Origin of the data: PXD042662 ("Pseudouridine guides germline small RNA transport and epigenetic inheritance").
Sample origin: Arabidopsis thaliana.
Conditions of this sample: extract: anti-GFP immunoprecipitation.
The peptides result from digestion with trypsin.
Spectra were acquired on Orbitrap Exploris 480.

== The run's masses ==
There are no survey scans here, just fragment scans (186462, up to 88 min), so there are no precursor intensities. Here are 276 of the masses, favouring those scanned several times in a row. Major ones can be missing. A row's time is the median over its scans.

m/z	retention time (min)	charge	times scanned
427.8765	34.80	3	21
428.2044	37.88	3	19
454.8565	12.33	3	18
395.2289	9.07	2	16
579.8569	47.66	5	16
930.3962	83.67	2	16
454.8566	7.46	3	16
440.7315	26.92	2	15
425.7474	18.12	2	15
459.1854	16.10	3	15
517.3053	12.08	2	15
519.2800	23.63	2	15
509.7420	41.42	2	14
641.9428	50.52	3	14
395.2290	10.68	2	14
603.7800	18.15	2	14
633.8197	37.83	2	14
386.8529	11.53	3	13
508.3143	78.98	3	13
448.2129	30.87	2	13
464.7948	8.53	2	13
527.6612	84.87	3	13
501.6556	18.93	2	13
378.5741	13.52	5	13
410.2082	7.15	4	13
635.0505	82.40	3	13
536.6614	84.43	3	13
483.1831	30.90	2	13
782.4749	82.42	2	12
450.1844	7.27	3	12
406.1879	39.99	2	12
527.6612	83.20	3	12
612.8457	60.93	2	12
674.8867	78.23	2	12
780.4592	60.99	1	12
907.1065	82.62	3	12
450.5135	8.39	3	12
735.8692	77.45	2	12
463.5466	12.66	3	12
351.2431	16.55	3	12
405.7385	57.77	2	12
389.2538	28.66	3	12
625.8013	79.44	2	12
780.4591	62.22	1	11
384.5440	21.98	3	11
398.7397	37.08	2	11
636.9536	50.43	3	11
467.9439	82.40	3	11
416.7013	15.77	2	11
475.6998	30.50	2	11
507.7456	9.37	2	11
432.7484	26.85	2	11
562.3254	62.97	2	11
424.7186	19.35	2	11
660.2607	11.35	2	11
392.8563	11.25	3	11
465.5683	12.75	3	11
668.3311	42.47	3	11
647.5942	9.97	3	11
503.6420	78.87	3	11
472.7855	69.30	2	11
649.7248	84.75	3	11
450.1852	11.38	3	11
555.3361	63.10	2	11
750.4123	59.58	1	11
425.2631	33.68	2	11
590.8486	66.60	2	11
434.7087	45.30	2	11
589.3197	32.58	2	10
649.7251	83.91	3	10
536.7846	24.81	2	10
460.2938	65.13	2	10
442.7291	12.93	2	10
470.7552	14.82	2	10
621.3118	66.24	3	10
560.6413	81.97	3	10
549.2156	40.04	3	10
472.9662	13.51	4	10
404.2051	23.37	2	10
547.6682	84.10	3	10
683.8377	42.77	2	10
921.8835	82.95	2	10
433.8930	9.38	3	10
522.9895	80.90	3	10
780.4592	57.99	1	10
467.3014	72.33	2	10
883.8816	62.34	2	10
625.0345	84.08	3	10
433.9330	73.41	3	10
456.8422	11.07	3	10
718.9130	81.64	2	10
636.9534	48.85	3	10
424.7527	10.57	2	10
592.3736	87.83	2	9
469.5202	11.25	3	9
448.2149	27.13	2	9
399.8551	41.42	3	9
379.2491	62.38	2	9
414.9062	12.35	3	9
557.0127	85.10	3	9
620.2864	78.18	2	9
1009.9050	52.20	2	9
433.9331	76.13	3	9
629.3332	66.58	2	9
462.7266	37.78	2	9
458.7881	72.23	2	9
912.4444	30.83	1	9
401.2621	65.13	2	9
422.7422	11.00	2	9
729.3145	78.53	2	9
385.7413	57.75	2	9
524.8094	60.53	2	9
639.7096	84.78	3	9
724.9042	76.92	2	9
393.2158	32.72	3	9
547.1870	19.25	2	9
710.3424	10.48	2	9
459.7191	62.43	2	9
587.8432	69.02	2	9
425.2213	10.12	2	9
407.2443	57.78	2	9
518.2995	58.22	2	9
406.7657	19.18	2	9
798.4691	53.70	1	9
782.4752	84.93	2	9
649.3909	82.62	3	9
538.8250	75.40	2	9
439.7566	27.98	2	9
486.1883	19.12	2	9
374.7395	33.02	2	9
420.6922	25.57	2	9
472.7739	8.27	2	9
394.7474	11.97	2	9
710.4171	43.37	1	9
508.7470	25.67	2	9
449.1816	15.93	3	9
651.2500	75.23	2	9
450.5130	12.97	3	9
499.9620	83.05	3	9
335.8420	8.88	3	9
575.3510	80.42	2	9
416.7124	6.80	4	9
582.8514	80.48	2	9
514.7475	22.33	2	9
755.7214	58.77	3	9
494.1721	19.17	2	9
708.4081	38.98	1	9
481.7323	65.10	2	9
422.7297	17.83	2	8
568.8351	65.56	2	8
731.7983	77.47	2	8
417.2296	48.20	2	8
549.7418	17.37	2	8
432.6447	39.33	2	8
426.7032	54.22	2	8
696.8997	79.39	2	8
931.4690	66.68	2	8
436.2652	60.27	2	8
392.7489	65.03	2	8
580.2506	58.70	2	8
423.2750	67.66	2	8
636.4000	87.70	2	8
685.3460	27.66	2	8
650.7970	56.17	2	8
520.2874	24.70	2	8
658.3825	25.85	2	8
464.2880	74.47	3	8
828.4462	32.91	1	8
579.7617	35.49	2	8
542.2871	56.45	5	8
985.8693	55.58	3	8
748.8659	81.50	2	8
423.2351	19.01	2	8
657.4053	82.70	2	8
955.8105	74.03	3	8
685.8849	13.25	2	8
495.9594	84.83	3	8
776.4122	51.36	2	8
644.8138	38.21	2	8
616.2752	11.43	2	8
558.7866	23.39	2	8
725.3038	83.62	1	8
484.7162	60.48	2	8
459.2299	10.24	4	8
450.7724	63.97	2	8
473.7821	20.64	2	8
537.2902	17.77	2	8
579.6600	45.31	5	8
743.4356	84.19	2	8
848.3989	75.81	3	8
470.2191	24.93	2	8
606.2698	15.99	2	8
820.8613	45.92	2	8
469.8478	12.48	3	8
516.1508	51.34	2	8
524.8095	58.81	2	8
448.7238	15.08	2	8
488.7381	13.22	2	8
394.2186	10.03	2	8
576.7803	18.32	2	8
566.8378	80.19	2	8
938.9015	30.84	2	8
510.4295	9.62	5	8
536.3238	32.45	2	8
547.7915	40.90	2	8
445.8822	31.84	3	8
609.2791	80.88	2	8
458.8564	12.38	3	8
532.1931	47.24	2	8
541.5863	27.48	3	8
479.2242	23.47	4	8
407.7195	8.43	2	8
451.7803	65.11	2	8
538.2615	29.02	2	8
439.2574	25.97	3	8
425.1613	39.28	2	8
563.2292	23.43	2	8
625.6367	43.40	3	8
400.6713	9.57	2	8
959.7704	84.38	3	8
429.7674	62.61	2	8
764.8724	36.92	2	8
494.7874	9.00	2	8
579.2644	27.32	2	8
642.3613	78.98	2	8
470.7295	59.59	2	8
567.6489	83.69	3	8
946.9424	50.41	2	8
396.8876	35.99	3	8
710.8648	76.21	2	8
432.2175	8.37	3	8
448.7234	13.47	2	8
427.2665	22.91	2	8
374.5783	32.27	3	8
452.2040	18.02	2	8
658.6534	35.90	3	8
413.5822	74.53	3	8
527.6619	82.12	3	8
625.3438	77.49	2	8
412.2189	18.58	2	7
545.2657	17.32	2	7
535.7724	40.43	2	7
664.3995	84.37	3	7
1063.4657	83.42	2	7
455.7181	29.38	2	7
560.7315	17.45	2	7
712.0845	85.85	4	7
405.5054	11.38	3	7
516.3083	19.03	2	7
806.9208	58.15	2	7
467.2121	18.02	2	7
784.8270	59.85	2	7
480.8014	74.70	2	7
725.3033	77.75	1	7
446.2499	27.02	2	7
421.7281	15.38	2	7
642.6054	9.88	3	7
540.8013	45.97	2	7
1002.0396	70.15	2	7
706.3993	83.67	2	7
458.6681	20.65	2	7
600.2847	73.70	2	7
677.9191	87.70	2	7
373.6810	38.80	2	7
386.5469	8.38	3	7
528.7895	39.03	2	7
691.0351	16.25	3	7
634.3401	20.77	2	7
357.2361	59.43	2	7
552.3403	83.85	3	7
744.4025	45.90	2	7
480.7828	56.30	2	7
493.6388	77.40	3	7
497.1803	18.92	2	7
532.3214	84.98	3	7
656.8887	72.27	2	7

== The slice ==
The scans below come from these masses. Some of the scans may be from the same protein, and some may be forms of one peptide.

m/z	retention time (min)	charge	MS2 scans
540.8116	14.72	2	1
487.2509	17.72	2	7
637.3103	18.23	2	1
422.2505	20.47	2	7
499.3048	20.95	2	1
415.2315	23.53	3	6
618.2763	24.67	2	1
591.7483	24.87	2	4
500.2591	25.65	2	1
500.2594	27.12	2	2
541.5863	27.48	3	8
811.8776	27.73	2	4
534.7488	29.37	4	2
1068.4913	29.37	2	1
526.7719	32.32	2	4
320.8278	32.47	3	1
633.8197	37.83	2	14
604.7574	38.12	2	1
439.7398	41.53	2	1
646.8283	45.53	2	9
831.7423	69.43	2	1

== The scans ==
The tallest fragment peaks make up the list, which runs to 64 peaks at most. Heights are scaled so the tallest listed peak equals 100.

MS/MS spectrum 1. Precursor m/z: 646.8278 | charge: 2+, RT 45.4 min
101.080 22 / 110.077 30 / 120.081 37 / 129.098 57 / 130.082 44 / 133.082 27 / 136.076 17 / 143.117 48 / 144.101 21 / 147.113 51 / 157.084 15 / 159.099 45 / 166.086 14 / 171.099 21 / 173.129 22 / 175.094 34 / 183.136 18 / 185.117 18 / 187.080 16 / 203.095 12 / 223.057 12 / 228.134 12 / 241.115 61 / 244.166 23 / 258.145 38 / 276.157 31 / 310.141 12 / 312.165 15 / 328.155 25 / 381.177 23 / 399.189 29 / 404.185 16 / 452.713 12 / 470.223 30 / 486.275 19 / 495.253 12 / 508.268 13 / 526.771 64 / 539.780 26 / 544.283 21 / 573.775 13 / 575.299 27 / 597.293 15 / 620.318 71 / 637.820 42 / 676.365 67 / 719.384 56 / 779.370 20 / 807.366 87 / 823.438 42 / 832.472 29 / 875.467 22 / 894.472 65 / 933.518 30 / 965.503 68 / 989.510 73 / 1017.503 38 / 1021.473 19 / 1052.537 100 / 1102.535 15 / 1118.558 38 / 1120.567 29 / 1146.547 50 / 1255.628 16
Annotated peaks: y1 +K = 147.113 | y2 +E = 276.157 | y7 = 894.472 | y8 +A = 965.503 | y9 +S = 1052.537 | y9²⁺ = 526.771 | b2 +(+26)-DV = 241.115 | b3 +S = 328.155 | b4 +A = 399.189 | b9 = 1017.503 | b10 +E = 1146.547 | y2-H2O = 258.145 | b3-H2O = 310.141 | b4-H2O = 381.177 | a9 = 989.510 | a10 = 1118.558 | p-H2O²⁺ = 637.820 | imm. F = 120.081
Rank 1: (+26)-DVSAFIMNLEK
Probability: 85%
Competing matches: nothing close

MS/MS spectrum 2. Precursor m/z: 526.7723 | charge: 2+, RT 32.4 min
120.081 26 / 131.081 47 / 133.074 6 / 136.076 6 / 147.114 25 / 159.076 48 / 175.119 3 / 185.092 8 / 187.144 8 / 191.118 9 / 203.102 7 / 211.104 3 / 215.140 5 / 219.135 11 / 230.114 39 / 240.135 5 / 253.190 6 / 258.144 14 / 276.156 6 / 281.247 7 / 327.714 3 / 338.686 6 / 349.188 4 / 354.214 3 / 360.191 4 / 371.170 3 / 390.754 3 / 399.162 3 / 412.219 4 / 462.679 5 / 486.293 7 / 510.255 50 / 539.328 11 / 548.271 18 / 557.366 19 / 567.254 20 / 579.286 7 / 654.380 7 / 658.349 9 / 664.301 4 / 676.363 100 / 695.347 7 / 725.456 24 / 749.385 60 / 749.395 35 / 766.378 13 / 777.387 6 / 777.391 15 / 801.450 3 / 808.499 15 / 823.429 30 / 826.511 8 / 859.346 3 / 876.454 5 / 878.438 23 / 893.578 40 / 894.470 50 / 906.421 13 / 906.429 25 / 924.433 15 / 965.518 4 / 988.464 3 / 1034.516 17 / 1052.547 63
Against scan 1, the neutral mass is about 240.11 Da lighter. Shared peaks include that scan's y1, y2, y7 and y8. Moved by the same mass: that scan's b4 to 159.076 (b2 here), b9 to 777.391 (b7 here), b10 to 906.429 (b8 here).
Annotated peaks: y1 +K = 147.114 | y2 +E = 276.156 | y7 = 894.470 | y8 +A = 965.518 | b2 +SA = 159.076 | b6 = 664.301 | b7 +L = 777.391 | b8 +E = 906.429 | y2-H2O = 258.144 | y7-H2O = 876.454 | a2 = 131.081 | a7 = 749.395 | a8 = 878.438 | p = 1052.547 | imm. F = 120.081
Rank 1: SAFIMNLEK
Probability: 90%
Competing matches: nothing close

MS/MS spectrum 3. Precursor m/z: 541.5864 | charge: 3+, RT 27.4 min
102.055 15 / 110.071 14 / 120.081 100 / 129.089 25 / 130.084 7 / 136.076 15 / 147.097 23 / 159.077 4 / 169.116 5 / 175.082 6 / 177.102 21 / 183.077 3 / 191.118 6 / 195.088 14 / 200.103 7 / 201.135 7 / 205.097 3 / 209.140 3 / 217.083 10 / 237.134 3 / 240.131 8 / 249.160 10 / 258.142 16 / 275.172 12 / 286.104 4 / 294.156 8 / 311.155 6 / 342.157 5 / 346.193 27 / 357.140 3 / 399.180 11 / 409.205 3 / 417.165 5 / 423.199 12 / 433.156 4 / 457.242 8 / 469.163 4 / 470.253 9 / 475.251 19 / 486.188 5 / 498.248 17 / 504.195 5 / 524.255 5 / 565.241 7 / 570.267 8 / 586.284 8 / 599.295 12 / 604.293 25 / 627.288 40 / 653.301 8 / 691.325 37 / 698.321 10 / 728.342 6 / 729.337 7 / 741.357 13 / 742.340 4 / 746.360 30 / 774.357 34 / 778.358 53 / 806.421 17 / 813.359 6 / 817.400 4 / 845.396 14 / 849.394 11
Annotated peaks: y2 +QK = 275.172 | y4 +EA = 475.251 | y5 +E = 604.293 | y6 +S = 691.325 | y7 +S = 778.358 | y8 +A = 849.394 | b2 +GF = 205.097 | b4 +GH = 399.180 | b5 +V = 498.248 | b6 +E = 627.288 | b7 +F = 774.357 | b8 +A = 845.396 | b8²⁺ = 423.199 | y1-NH3 = 130.084 | y2-NH3 = 258.142 | y4-H2O = 457.242 | y5-H2O = 586.284 | a2 = 177.102 | a5 = 470.253 | a6 = 599.295 | a7 = 746.360 | a8 = 817.400 | int(AS) = 159.077 | int(GH) = 195.088 | int(AQ) = 200.103 | int(HV-CO) = 209.140 | int(SE) = 217.083 | int(HV) = 237.134 | int(GHV) = 294.156 | int(FGH) = 342.157 | int(SEEA) = 417.165 | int(SSEE) = 433.156 | imm. E = 102.055 | imm. H = 110.071 | imm. F = 120.081
Rank 1: GFGHVEFASSEEAQK
Probability: 99%
Competing matches: nothing close

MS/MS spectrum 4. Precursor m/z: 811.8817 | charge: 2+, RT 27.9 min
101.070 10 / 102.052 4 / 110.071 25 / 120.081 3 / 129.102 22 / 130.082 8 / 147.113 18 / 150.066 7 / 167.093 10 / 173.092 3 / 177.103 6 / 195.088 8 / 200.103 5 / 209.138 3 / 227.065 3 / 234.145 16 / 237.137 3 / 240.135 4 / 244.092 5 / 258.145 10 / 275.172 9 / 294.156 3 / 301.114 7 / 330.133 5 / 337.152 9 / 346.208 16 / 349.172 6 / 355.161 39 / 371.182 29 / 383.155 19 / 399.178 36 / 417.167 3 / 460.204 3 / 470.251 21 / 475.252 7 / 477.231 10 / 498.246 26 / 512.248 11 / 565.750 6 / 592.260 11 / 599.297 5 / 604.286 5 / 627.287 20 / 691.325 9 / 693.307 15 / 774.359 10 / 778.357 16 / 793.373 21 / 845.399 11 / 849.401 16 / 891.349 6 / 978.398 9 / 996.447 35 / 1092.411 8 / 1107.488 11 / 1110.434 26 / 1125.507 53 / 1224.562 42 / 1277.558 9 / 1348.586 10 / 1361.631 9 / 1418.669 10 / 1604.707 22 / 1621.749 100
Same neutral mass as scan 3, at another charge and at about the same time. The peaks in common include scan 3's b7, b8, y2, y4, y5, y6, y7 and y8.
Annotated peaks: y1 +K = 147.113 | y2 +Q = 275.172 | y3 +A = 346.208 | y4 +E = 475.252 | y5 +E = 604.286 | y6 +S = 691.325 | y7 +S = 778.357 | y8 +A = 849.401 | y10 +EF = 1125.507 | y11 +V = 1224.562 | y12 +H = 1361.631 | y13 +G = 1418.669 | b4 = 399.178 | b5 +V = 498.246 | b6 +E = 627.287 | b7 +F = 774.359 | b8 +A = 845.399 | b12 = 1277.558 | b13 +A = 1348.586 | y1-H2O = 129.102 | y2-NH3 = 258.145 | y10-H2O = 1107.488 | b11-H2O²⁺ = 565.750 | a2 = 177.103 | a4 = 371.182 | a5 = 470.251 | a6 = 599.297 | int(GH-CO) = 167.093 | int(GH) = 195.088 | int(AQ) = 200.103 | int(HV-CO) = 209.138 | int(HV) = 237.137 | int(GHV) = 294.156 | int(EEA) = 330.133 | imm. Q = 101.070 | imm. H = 110.071 | imm. F = 120.081
Rank 1: GFGHVEFASSEEAQK
Probability: 90%
Competing matches: nothing close

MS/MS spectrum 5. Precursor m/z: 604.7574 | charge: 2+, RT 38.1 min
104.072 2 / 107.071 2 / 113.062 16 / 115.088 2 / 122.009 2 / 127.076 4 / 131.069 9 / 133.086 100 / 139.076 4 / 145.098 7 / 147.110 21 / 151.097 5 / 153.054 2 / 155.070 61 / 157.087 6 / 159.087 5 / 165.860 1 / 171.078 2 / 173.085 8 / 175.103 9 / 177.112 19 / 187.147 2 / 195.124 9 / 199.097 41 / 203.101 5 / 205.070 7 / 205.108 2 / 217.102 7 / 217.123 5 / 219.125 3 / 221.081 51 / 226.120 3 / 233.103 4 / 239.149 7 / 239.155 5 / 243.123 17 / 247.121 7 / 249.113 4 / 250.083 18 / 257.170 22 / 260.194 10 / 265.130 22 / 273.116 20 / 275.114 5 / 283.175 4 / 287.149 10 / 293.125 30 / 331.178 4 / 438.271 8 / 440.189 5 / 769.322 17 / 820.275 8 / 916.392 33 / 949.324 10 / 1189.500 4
Annotated peaks: y2 +IK = 260.194 | y7 = 769.322 | y8 +F = 916.392 | b2 +(+26)-EH = 293.125 | b3 +F = 440.189 | b7 = 820.275 | b8 +E = 949.324 | b2-H2O = 275.114 | a2 = 265.130
Rank 1: (+26)-EHFSSC(mmts)GEIK
Probability: 35%
Competing matches: nothing close

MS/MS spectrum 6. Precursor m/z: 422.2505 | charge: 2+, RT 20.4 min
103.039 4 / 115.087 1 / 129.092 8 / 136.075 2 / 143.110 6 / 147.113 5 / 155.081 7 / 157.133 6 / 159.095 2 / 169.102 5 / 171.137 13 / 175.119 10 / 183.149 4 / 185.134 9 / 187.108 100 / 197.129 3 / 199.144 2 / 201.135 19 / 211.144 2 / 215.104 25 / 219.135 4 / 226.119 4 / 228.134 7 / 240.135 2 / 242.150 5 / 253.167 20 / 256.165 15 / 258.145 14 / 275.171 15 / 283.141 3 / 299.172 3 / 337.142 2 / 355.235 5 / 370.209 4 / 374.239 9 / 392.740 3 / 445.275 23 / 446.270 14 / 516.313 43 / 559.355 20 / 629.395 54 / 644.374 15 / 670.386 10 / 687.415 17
Annotated peaks: y1 +K = 147.113 | y2 +Q = 275.171 | y3 +V = 374.239 | y4 +A = 445.275 | y5 +A = 516.313 | y6 +I = 629.395 | b2 +DV = 215.104 | y2-NH3 = 258.145 | a2 = 187.108 | int(VQ) = 228.134 | int(AAV) = 242.150 | int(IAA) = 256.165 | int(AVQ) = 299.172 | int(VIAA) = 355.235 | int(AAVQ) = 370.209
Rank 1: DVIAAVQK
Probability: 99%
Competing matches: nothing close

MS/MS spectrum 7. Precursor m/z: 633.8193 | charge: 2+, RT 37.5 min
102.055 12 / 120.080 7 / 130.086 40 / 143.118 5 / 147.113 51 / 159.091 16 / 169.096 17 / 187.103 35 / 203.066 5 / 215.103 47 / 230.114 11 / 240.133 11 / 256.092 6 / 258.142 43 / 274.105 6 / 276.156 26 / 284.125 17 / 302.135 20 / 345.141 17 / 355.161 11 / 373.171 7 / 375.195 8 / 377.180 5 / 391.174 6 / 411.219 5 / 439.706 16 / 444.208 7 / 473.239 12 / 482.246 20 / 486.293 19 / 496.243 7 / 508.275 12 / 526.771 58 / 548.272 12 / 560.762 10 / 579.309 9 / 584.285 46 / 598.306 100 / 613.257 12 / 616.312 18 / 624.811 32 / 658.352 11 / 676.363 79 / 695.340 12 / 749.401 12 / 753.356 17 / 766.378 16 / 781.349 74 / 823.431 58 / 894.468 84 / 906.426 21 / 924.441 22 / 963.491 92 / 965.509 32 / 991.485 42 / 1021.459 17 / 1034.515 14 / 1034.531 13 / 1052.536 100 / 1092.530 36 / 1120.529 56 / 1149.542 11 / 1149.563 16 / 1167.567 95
Compared with scan 1, the neutral mass is about 26.02 Da lighter. Shared peaks include scan 1's y1, y2, y7, y8, y9 and y9²⁺. Moved by the same mass: that scan's b2 to 215.103, b3 to 302.135, b4 to 373.171, b9 to 991.485, b10 to 1120.529.
Annotated peaks: y1 +K = 147.113 | y2 +E = 276.156 | y7 = 894.468 | y8 +A = 965.509 | y9 +S = 1052.536 | y9²⁺ = 526.771 | b2 +DV = 215.103 | b3 +S = 302.135 | b4 +A = 373.171 | b9 = 991.485 | b10 +E = 1120.529 | y1-NH3 = 130.086 | y2-H2O = 258.142 | y5-H2O = 616.312 | y9-H2O = 1034.531 | b3-H2O = 284.125 | b4-H2O = 355.161 | a9 = 963.491 | a10 = 1092.530 | p-H2O²⁺ = 624.811 | imm. E = 102.055 | imm. F = 120.080
Rank 1: DVSAFIMNLEK
Probability: 80%
Competing matches: nothing close

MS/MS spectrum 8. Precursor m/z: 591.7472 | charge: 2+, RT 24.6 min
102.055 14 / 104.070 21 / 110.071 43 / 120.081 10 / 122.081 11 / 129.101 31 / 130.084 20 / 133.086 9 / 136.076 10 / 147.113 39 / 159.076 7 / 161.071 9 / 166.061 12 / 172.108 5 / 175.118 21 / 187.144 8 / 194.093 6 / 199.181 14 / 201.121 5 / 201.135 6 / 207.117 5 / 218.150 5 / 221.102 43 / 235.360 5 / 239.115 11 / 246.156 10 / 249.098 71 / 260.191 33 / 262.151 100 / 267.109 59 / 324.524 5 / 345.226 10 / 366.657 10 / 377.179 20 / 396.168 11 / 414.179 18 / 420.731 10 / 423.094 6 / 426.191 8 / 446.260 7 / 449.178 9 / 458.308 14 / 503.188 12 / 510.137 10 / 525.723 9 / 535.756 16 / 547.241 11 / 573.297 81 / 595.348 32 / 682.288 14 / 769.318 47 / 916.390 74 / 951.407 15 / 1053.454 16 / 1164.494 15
Annotated peaks: y1 +K = 147.113 | y4 +GEI = 446.260 | y6 +SC(mmts) = 682.288 | y7 +S = 769.318 | y8 +F = 916.390 | y9 +H = 1053.454 | b2 +EH = 267.109 | b3 +F = 414.179 | y1-H2O = 129.101 | y1-NH3 = 130.084 | b2-H2O = 249.098 | b3-H2O = 396.168 | a1 = 102.055 | a2 = 239.115 | imm. H = 110.071 | imm. F = 120.081
Rank 1: EHFSSC(mmts)GEIK
Probability: 99%
Competing matches: nothing close

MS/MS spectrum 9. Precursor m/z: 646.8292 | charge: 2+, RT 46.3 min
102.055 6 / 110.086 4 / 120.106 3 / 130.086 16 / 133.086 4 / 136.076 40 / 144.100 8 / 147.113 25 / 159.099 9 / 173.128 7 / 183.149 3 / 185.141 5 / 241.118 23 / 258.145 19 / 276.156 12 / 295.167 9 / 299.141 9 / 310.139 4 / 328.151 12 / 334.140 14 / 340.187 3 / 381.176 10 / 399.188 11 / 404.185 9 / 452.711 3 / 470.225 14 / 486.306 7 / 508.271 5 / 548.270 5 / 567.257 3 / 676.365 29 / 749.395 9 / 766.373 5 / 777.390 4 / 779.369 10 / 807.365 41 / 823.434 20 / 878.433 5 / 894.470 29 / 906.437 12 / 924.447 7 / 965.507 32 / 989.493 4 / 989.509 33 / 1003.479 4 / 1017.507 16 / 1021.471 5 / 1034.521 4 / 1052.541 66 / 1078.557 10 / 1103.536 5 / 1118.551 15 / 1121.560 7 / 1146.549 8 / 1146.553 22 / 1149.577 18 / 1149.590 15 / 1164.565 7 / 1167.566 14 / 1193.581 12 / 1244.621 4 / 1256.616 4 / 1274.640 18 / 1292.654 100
The same precursor as scan 1. Shared peaks include that scan's b4, b9, b10, y1, y2, y7, y8 and y9.
Annotated peaks: y1 +K = 147.113 | y2 +E = 276.156 | y7 = 894.470 | y8 +A = 965.507 | y9 +S = 1052.541 | b2 +(+26)-DV = 241.118 | b3 +S = 328.151 | b4 +A = 399.188 | b9 = 1017.507 | b10 +E = 1146.549 | y1-NH3 = 130.086 | y2-H2O = 258.145 | y9-H2O = 1034.521 | b3-H2O = 310.139 | b4-H2O = 381.176 | a9 = 989.509 | a10 = 1118.551 | p = 1292.654 | imm. E = 102.055
Rank 1: (+26)-DVSAFIMNLEK
Probability: 85%
Competing matches: nothing close

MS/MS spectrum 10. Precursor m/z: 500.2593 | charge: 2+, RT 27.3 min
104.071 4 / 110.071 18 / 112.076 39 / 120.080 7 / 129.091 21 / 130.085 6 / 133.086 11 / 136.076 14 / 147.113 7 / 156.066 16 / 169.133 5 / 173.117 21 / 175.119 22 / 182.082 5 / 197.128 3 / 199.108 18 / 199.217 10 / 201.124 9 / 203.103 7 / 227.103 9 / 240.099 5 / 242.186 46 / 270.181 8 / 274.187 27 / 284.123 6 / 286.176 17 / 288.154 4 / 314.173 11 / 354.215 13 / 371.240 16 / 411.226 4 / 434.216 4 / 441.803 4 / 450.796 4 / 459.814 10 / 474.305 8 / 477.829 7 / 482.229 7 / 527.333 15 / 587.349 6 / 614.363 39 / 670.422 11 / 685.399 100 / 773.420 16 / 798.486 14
Annotated peaks: y1 +R = 175.119 | y2 +V = 274.187 | y5 +VVD = 587.349 | y7 +GE = 773.420 | b1 +(+26)-E = 156.066 | b2 +A = 227.103 | b3 +G = 284.123 | a2 = 199.108
Rank 1: (+26)-EAGEVVDVR
Probability: 90%
Competing matches: nothing close

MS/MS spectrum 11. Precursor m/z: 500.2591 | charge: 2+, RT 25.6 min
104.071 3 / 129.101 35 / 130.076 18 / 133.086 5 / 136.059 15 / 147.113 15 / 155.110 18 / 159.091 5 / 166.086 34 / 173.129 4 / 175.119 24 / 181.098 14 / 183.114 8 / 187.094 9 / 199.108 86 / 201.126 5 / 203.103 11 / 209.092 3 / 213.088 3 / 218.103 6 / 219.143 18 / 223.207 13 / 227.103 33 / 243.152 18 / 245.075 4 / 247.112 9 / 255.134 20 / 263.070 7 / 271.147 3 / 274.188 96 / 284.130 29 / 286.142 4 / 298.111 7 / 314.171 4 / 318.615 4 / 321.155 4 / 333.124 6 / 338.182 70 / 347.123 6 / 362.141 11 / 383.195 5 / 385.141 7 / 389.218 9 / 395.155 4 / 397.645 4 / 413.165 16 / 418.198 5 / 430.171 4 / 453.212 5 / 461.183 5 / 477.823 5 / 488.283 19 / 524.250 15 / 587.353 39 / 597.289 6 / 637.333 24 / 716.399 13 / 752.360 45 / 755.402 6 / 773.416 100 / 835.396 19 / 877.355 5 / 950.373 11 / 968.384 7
The same precursor as scan 10, but 2 min earlier. Shared peaks include that scan's b2, y1, y2, y5 and y7.
Annotated peaks: y1 +R = 175.119 | y2 +V = 274.188 | y3 +D = 389.218 | y4 +V = 488.283 | y5 +V = 587.353 | y6 +E = 716.399 | y7 +G = 773.416 | b2 +(+26)-EA = 227.103 | b4 +GE = 413.165 | y7-H2O = 755.402 | b2-H2O = 209.092 | b4-H2O = 395.155 | a2 = 199.108 | int(GEV) = 286.142 | int(VVD) = 314.171
Rank 1: (+26)-EAGEVVDVR
Probability: 90%
Competing matches: nothing close

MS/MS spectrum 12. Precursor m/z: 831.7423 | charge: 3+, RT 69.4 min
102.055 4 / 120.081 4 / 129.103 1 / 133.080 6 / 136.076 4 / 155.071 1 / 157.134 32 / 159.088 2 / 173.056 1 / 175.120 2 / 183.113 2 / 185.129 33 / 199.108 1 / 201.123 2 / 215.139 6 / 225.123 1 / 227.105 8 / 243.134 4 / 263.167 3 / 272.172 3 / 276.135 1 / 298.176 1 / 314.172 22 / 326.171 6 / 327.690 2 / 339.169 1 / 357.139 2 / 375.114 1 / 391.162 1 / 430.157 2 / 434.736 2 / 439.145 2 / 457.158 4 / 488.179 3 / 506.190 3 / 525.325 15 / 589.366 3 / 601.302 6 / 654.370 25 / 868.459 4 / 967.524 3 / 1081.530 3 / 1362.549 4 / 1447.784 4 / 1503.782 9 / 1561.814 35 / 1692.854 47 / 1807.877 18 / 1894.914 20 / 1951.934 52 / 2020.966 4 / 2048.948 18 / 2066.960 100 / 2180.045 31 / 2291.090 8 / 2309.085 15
Annotated peaks: y1 +R = 175.120 | y2 +P = 272.172 | y4 +PR = 525.325 | y4²⁺ = 263.167 | y5 +E = 654.370 | y5²⁺ = 327.690 | y7 +VD = 868.459 | y7²⁺ = 434.736 | y8 +V = 967.524 | y14 = 1561.814 | y15 +M = 1692.854 | y16 +D = 1807.877 | y17 +S = 1894.914 | y18 +G = 1951.934 | y19 +N(deam) = 2066.960 | y20 +L = 2180.045 | y21 +E = 2309.085 | b2 +AL = 185.129 | b3 +E = 314.172 | y20-H2O²⁺ = 1081.530 | y21-H2O = 2291.090 | a2 = 157.134 | int(N(deam)G) = 173.056 | int(EP-CO) = 199.108 | int(LE-CO) = 215.139 | int(LE-H2O) = 225.123 | int(EP) = 227.105 | int(LE) = 243.134 | int(N(deam)GSD) = 375.114 | imm. E = 102.055 | imm. F = 120.081 | imm. Y = 136.076
Rank 1: ALELN(deam)GSDMGGGFYLVVDEPRPR
Probability: 90%
Competing matches: nothing close

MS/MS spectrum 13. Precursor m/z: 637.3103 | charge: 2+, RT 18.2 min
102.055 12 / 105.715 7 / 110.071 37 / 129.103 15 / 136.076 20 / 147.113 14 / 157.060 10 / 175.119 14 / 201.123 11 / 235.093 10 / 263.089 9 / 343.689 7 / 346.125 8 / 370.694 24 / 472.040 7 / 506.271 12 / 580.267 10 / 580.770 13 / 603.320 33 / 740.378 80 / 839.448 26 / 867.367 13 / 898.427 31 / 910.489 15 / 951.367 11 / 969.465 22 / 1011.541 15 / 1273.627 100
Annotated peaks: y1 +R = 175.119 | y5 = 603.320 | y6 +H = 740.378 | y6²⁺ = 370.694 | y7 +V = 839.448 | y8 +A = 910.489 | y9 +T = 1011.541 | y9²⁺ = 506.271 | y10²⁺ +C(mmts) = 580.770 | b2 +IC(mmts) = 263.089 | b3-H2O = 346.125 | a2 = 235.093 | imm. H = 110.071
Rank 1: IC(mmts)TAVHSNLNR
Probability: 99%
Competing matches: nothing close

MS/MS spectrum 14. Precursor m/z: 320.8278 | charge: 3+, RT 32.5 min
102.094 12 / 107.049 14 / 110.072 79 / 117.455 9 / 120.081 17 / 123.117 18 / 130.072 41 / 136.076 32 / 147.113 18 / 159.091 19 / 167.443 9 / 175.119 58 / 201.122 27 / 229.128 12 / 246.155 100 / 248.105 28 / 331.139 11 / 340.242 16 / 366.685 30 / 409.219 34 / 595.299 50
Annotated peaks: y1 +R = 175.119 | y2 +A = 246.155 | y3 +Y = 409.219 | y4 +W = 595.299 | y5²⁺ +H = 366.685 | y2-NH3 = 229.128 | a2 = 201.122 | imm. H = 110.072 | imm. Y = 136.076 | imm. W = 159.091
Rank 1: DLHWYAR
Probability: 99%
Competing matches: nothing close

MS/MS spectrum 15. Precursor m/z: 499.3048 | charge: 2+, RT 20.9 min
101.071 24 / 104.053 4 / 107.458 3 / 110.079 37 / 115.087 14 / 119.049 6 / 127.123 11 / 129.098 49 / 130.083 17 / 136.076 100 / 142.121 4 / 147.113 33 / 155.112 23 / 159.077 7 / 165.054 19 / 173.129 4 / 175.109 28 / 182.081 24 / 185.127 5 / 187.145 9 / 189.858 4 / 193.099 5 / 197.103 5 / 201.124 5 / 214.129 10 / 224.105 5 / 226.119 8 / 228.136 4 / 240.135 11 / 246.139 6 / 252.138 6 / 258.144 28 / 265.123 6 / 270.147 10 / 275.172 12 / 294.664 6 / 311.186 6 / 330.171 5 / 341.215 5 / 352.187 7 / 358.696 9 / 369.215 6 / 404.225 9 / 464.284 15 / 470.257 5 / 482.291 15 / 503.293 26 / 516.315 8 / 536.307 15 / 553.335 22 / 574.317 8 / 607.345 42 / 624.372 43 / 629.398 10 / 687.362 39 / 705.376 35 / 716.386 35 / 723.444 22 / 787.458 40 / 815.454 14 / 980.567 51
Annotated peaks: y1 +K = 147.113 | y2 +Q = 275.172 | y5 +AAV = 516.315 | y6 +I = 629.398 | b2 +(+26)-KD = 270.147 | b3 +V = 369.215 | b5 +IA = 553.335 | b6 +A = 624.372 | b7 +V = 723.444 | y2-NH3 = 258.144 | b2-H2O = 252.138 | b3-NH3 = 352.187 | b4-H2O = 464.284 | b5-NH3 = 536.307 | b6-NH3 = 607.345 | a1 = 127.123 | a3 = 341.215 | imm. Q = 101.071
Rank 1: (+26)-KDVIAAVQK
Probability: 45%
Competing matches: nothing close

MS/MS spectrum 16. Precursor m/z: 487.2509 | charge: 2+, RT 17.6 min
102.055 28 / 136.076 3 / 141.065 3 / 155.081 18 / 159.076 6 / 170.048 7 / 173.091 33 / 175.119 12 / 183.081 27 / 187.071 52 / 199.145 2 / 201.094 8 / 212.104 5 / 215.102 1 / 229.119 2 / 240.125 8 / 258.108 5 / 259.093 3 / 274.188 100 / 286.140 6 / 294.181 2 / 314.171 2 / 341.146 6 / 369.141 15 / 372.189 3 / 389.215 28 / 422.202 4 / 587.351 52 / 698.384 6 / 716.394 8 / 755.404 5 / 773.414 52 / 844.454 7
Against scan 11, the neutral mass is about 26.02 Da lighter. Recurring here: that scan's y1, y2, y3, y5, y6 and y7.
Annotated peaks: y1 +R = 175.119 | y2 +V = 274.188 | y3 +D = 389.215 | y5 +VV = 587.351 | y5²⁺ = 294.181 | y6 +E = 716.394 | y7 +G = 773.414 | y8 +A = 844.454 | b3 +EAG = 258.108 | y3-NH3 = 372.189 | y6-H2O = 698.384 | y7-H2O = 755.404 | b4-H2O = 369.141 | a1 = 102.055 | a2 = 173.091 | int(GE-CO) = 159.076 | int(GE) = 187.071 | int(VV) = 199.145 | int(VD) = 215.102 | int(EV) = 229.119 | int(GEV) = 286.140 | int(VVD) = 314.171
Rank 1: EAGEVVDVR
Probability: 99%
Competing matches: nothing close

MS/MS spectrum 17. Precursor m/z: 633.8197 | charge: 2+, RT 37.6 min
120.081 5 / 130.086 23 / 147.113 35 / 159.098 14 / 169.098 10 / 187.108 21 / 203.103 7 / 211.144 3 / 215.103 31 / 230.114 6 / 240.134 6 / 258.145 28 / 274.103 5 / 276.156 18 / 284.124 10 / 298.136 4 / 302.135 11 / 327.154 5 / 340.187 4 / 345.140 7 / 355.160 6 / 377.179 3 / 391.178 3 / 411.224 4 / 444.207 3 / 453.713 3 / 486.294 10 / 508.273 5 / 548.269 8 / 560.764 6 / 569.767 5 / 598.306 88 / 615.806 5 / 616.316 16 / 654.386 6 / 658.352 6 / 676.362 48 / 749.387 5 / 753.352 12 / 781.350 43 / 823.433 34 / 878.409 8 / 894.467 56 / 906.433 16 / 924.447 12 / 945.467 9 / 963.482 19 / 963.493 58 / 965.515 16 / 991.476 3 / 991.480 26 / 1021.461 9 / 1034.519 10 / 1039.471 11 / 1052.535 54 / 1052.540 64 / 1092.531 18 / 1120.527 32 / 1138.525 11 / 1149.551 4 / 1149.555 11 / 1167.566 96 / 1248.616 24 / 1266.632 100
Compared with scan 1, the neutral mass is about 26.02 Da lighter. Shared peaks include scan 1's y1, y2, y7, y8 and y9. Shifted by that mass: that scan's b2 to 215.103, b3 to 302.135, b9 to 991.480, b10 to 1120.527.
Annotated peaks: y1 +K = 147.113 | y2 +E = 276.156 | y7 = 894.467 | y8 +A = 965.515 | y9 +S = 1052.540 | b2 +DV = 215.103 | b3 +S = 302.135 | b8 = 878.409 | b9 +L = 991.480 | b10 +E = 1120.527 | y1-NH3 = 130.086 | y2-H2O = 258.145 | y5-H2O = 616.316 | b3-H2O = 284.124 | b4-H2O = 355.160 | a2 = 187.108 | a9 = 963.493 | p = 1266.632 | imm. F = 120.081
Rank 1: DVSAFIMNLEK
Probability: 90%
Competing matches: nothing close

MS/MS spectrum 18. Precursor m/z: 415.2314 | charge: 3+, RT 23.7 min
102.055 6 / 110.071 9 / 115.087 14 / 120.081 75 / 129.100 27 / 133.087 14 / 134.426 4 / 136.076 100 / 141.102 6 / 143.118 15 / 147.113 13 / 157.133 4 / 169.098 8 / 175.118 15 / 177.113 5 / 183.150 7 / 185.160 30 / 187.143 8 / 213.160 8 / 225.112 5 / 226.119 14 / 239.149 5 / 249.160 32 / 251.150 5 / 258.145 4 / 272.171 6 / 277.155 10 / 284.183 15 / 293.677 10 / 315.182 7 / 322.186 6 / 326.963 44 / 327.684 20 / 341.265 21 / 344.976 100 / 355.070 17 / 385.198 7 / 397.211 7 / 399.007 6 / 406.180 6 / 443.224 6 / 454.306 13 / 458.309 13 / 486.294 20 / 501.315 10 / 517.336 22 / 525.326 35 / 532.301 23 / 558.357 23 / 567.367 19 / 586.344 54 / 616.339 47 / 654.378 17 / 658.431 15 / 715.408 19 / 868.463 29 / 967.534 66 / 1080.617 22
Compared with scan 12, the neutral mass is about 1249.53 Da lighter. Recurring here: scan 12's y1, y2, y4, y5, y5²⁺, y7 and y8.
Annotated peaks: y1 +R = 175.118 | y2 +P = 272.171 | y4 +PR = 525.326 | y5 +E = 654.378 | y5²⁺ = 327.684 | y6²⁺ +D = 385.198 | y7 +V = 868.463 | y8 +V = 967.534 | y9 +L = 1080.617 | b2 +YL = 277.155 | y9-NH3²⁺ = 532.301 | a2 = 249.160 | imm. E = 102.055 | imm. Y = 136.076
Rank 1: YLVVDEPRPR
Probability: 99%
Competing matches: nothing close

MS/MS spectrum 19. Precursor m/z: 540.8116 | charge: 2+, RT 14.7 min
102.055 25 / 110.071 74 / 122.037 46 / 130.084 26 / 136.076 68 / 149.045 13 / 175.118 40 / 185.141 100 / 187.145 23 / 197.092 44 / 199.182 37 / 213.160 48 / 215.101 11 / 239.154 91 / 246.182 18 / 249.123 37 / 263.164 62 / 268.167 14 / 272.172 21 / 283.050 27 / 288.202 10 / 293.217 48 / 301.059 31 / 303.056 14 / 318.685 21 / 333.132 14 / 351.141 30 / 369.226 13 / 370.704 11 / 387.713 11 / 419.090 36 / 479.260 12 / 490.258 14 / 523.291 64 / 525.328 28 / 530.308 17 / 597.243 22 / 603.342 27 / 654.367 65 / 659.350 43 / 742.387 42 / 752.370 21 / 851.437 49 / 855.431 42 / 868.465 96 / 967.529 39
Relative to scan 18, the neutral mass is about 163.06 Da lighter. Shared peaks include scan 18's y1, y2, y4, y5, y7 and y8.
Annotated peaks: y1 +R = 175.118 | y2 +P = 272.172 | y4 +PR = 525.328 | y4²⁺ = 263.164 | y5 +E = 654.367 | y7 +VD = 868.465 | y8 +V = 967.529 | b2 +LV = 213.160 | y5-H2O²⁺ = 318.685 | y6-NH3 = 752.370 | y7-NH3 = 851.437 | imm. E = 102.055
Rank 1: LVVDEPRPR
Probability: 99%
Competing matches: nothing close

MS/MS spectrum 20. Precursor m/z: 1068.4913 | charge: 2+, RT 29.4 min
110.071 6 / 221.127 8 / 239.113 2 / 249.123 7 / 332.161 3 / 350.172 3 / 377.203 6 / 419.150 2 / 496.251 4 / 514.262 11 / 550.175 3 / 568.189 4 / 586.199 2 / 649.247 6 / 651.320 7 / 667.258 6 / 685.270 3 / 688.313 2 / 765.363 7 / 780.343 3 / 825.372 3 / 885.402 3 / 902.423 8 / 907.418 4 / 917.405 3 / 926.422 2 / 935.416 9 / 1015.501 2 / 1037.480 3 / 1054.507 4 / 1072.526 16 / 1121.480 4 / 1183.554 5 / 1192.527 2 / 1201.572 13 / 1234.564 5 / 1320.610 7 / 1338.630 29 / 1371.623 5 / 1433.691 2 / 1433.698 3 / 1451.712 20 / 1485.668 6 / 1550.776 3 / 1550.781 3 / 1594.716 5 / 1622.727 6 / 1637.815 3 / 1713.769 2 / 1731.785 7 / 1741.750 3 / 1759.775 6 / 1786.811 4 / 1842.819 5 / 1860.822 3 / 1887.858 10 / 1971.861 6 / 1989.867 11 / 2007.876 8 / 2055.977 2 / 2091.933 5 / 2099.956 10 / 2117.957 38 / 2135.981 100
Annotated peaks: y3 +TEK = 377.203 | y4 +H = 514.262 | y5 +H = 651.320 | y6 +N = 765.363 | y7 +H = 902.423 | y8 +L = 1015.501 | y9 +G = 1072.526 | y10 +E = 1201.572 | y11 +H = 1338.630 | y12 +L = 1451.712 | y13 +V = 1550.781 | y14 +S = 1637.815 | y15 +C(mmts) = 1786.811 | y16 +T = 1887.858 | b2 +TF = 249.123 | b3 +T = 350.172 | b5 +C(mmts)S = 586.199 | b6 +V = 685.270 | b8 +LH = 935.416 | b10 +EG = 1121.480 | b11 +L = 1234.564 | b12 +H = 1371.623 | b13 +N = 1485.668 | b14 +H = 1622.727 | b15 +H = 1759.775 | b16 +T = 1860.822 | b17 +E = 1989.867 | y4-H2O = 496.251 | y7-NH3 = 885.402 | y9-H2O = 1054.507 | y10-H2O = 1183.554 | y11-H2O = 1320.610 | y12-H2O = 1433.698 | b3-H2O = 332.161 | b5-H2O = 568.189 | b6-H2O = 667.258 | b7-H2O = 780.343 | b8-H2O = 917.405 | b16-H2O = 1842.819 | b17-H2O = 1971.861 | a2 = 221.127 | a8 = 907.418 | a14 = 1594.716 | a15 = 1731.785 | p = 2135.981 | int(HT) = 239.113 | imm. H = 110.071
Rank 1: TFTC(mmts)SVLHEGLHNHHTEK
Probability: 99%
Competing matches: nothing close

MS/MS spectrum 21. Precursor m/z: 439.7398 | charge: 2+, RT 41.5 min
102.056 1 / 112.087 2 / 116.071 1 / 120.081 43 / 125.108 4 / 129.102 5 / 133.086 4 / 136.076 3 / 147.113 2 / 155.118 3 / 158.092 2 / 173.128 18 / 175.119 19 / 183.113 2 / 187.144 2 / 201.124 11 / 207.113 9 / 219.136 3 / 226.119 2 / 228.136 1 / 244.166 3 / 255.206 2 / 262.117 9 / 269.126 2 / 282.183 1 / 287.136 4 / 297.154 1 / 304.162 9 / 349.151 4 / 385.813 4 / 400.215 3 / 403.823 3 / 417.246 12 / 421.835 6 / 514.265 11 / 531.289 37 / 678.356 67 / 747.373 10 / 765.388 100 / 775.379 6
Annotated peaks: y1 +R = 175.119 | y2 +E = 304.162 | y3 +I = 417.246 | y4 +N = 531.289 | y5 +F = 678.356 | y6 +S = 765.388 | b2 +LS = 201.124 | y1-NH3 = 158.092 | y2-NH3 = 287.136 | y3-NH3 = 400.215 | y4-NH3 = 514.265 | y6-H2O = 747.373 | b2-H2O = 183.113 | a2 = 173.128 | int(NI) = 228.136 | int(FN) = 262.117 | int(SFN) = 349.151 | imm. E = 102.056 | imm. R-NH3 = 112.087 | imm. F = 120.081
Rank 1: LSFNIER
Probability: 99%
Competing matches: nothing close

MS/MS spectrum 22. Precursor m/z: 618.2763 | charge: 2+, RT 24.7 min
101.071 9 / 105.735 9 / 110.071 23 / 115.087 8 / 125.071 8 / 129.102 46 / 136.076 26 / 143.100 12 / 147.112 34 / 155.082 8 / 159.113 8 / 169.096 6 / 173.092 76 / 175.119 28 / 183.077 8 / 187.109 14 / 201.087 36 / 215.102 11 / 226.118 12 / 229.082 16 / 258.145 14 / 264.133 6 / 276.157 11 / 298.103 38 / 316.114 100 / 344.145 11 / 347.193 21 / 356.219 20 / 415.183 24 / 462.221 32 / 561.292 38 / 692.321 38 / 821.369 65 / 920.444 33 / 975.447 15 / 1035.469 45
Annotated peaks: y1 +K = 147.112 | y2 +E = 276.157 | y3 +A = 347.193 | y4 +D = 462.221 | y5 +V = 561.292 | y6 +M = 692.321 | y7 +E = 821.369 | y8 +V = 920.444 | y9 +D = 1035.469 | b2 +(+26)-SS = 201.087 | b3 +D = 316.114 | b4 +V = 415.183 | y1-H2O = 129.102 | y2-H2O = 258.145 | b2-H2O = 183.077 | b3-H2O = 298.103 | a2 = 173.092 | int(DV-CO) = 187.109 | int(DV) = 215.102 | int(DVE) = 344.145
Rank 1: (+26)-SSDVEMVDAEK
Probability: 85%
Competing matches: nothing close

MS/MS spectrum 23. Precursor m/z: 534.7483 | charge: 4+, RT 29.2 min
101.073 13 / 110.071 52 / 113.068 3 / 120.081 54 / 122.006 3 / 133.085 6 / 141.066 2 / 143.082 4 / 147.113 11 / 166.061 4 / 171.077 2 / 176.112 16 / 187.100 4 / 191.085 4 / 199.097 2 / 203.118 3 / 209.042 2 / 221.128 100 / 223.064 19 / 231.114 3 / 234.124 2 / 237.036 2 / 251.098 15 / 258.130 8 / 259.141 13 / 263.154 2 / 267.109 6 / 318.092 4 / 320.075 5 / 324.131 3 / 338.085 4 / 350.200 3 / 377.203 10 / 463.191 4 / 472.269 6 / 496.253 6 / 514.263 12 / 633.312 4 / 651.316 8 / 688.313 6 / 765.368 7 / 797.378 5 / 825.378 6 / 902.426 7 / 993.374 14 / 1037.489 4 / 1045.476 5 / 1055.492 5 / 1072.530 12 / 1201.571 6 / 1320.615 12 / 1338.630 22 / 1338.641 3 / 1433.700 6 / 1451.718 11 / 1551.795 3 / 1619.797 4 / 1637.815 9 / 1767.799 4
Same neutral mass as scan 20, at another charge and at about the same time. Shared peaks include scan 20's y5, y6, y7, y9, y10, y11, y12 and y14.
Annotated peaks: y1 +K = 147.113 | y3 +TE = 377.203 | y4 +H = 514.263 | y5 +H = 651.316 | y6 +N = 765.368 | y7 +H = 902.426 | y9 +GL = 1072.530 | y10 +E = 1201.571 | y11 +H = 1338.630 | y12 +L = 1451.718 | y14 +SV = 1637.815 | y4-H2O = 496.253 | y5-H2O = 633.312 | y11-H2O = 1320.615 | y12-H2O = 1433.700 | y14-H2O = 1619.797 | b2-H2O = 231.114 | a2 = 221.128 | int(C(mmts)S-CO) = 209.042 | int(C(mmts)S) = 237.036 | int(HE) = 267.109 | int(TC(mmts)S-H2O) = 320.075 | int(HEG) = 324.131 | int(TC(mmts)S) = 338.085 | imm. H = 110.071 | imm. F = 120.081
Rank 1: TFTC(mmts)SVLHEGLHNHHTEK
Probability: 99%
Competing matches: nothing close

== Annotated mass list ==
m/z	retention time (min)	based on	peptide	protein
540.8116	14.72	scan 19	LVVDEPRPR	NUCL1
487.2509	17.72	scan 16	EAGEVVDVR	NUCL1 (or a close relative)
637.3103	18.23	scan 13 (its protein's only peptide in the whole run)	IC(mmts)TAVHSNLNR	PROC1 (rests on one peptide)
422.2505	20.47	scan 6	DVIAAVQK	NUCL1
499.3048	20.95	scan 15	(+26)-KDVIAAVQK (only a guess)	NUCL1, if the peptide is right
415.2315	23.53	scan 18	YLVVDEPRPR	NUCL1
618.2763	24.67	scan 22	(+26)-SSDVEMVDAEK	NUCL1
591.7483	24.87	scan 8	EHFSSC(mmts)GEIK	NUCL1
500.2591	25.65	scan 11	(+26)-EAGEVVDVR	NUCL1 (or a close relative)
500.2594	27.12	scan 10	(+26)-EAGEVVDVR	NUCL1 (or a close relative)
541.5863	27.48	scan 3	GFGHVEFASSEEAQK	NUCL1
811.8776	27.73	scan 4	GFGHVEFASSEEAQK	NUCL1
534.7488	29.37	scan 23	TFTC(mmts)SVLHEGLHNHHTEK	-
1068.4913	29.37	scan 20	TFTC(mmts)SVLHEGLHNHHTEK	-
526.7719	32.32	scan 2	SAFIMNLEK	hypothetical protein (A0A7G2ETI1)
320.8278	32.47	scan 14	DLHWYAR	hypothetical protein (A0A384L4L6)
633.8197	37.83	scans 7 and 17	DVSAFIMNLEK	hypothetical protein (A0A7G2ETI1)
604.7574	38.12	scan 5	(+26)-EHFSSC(mmts)GEIK (only a guess)	NUCL1, if the peptide is right
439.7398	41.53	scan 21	LSFNIER	NUCL1
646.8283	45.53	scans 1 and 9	(+26)-DVSAFIMNLEK	hypothetical protein (A0A7G2ETI1)
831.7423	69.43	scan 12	ALELN(deam)GSDMGGGFYLVVDEPRPR	NUCL1

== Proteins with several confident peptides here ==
- Scans 1, 2, 9 and 17: 2 peptides of hypothetical protein (AT9943_LOCUS12326, A0A7G2ETI1). These scans cover residues 280-290 of its 434 residues. Scan 7 may belong here too.
- Scans 3, 4, 6, 8, 10, 11, 12, 16, 18, 19, 21 and 22: 9 peptides of Nucleolin 1 (NUCL1, Q9FVQ1). These scans cover residues 43-50, 269-279, 304-310, 319-327, 339-353, 423-432 and 460-482 of its 557 residues. 1 of the peptides could also come from a close relative. Scans 5 and 15 may belong here too.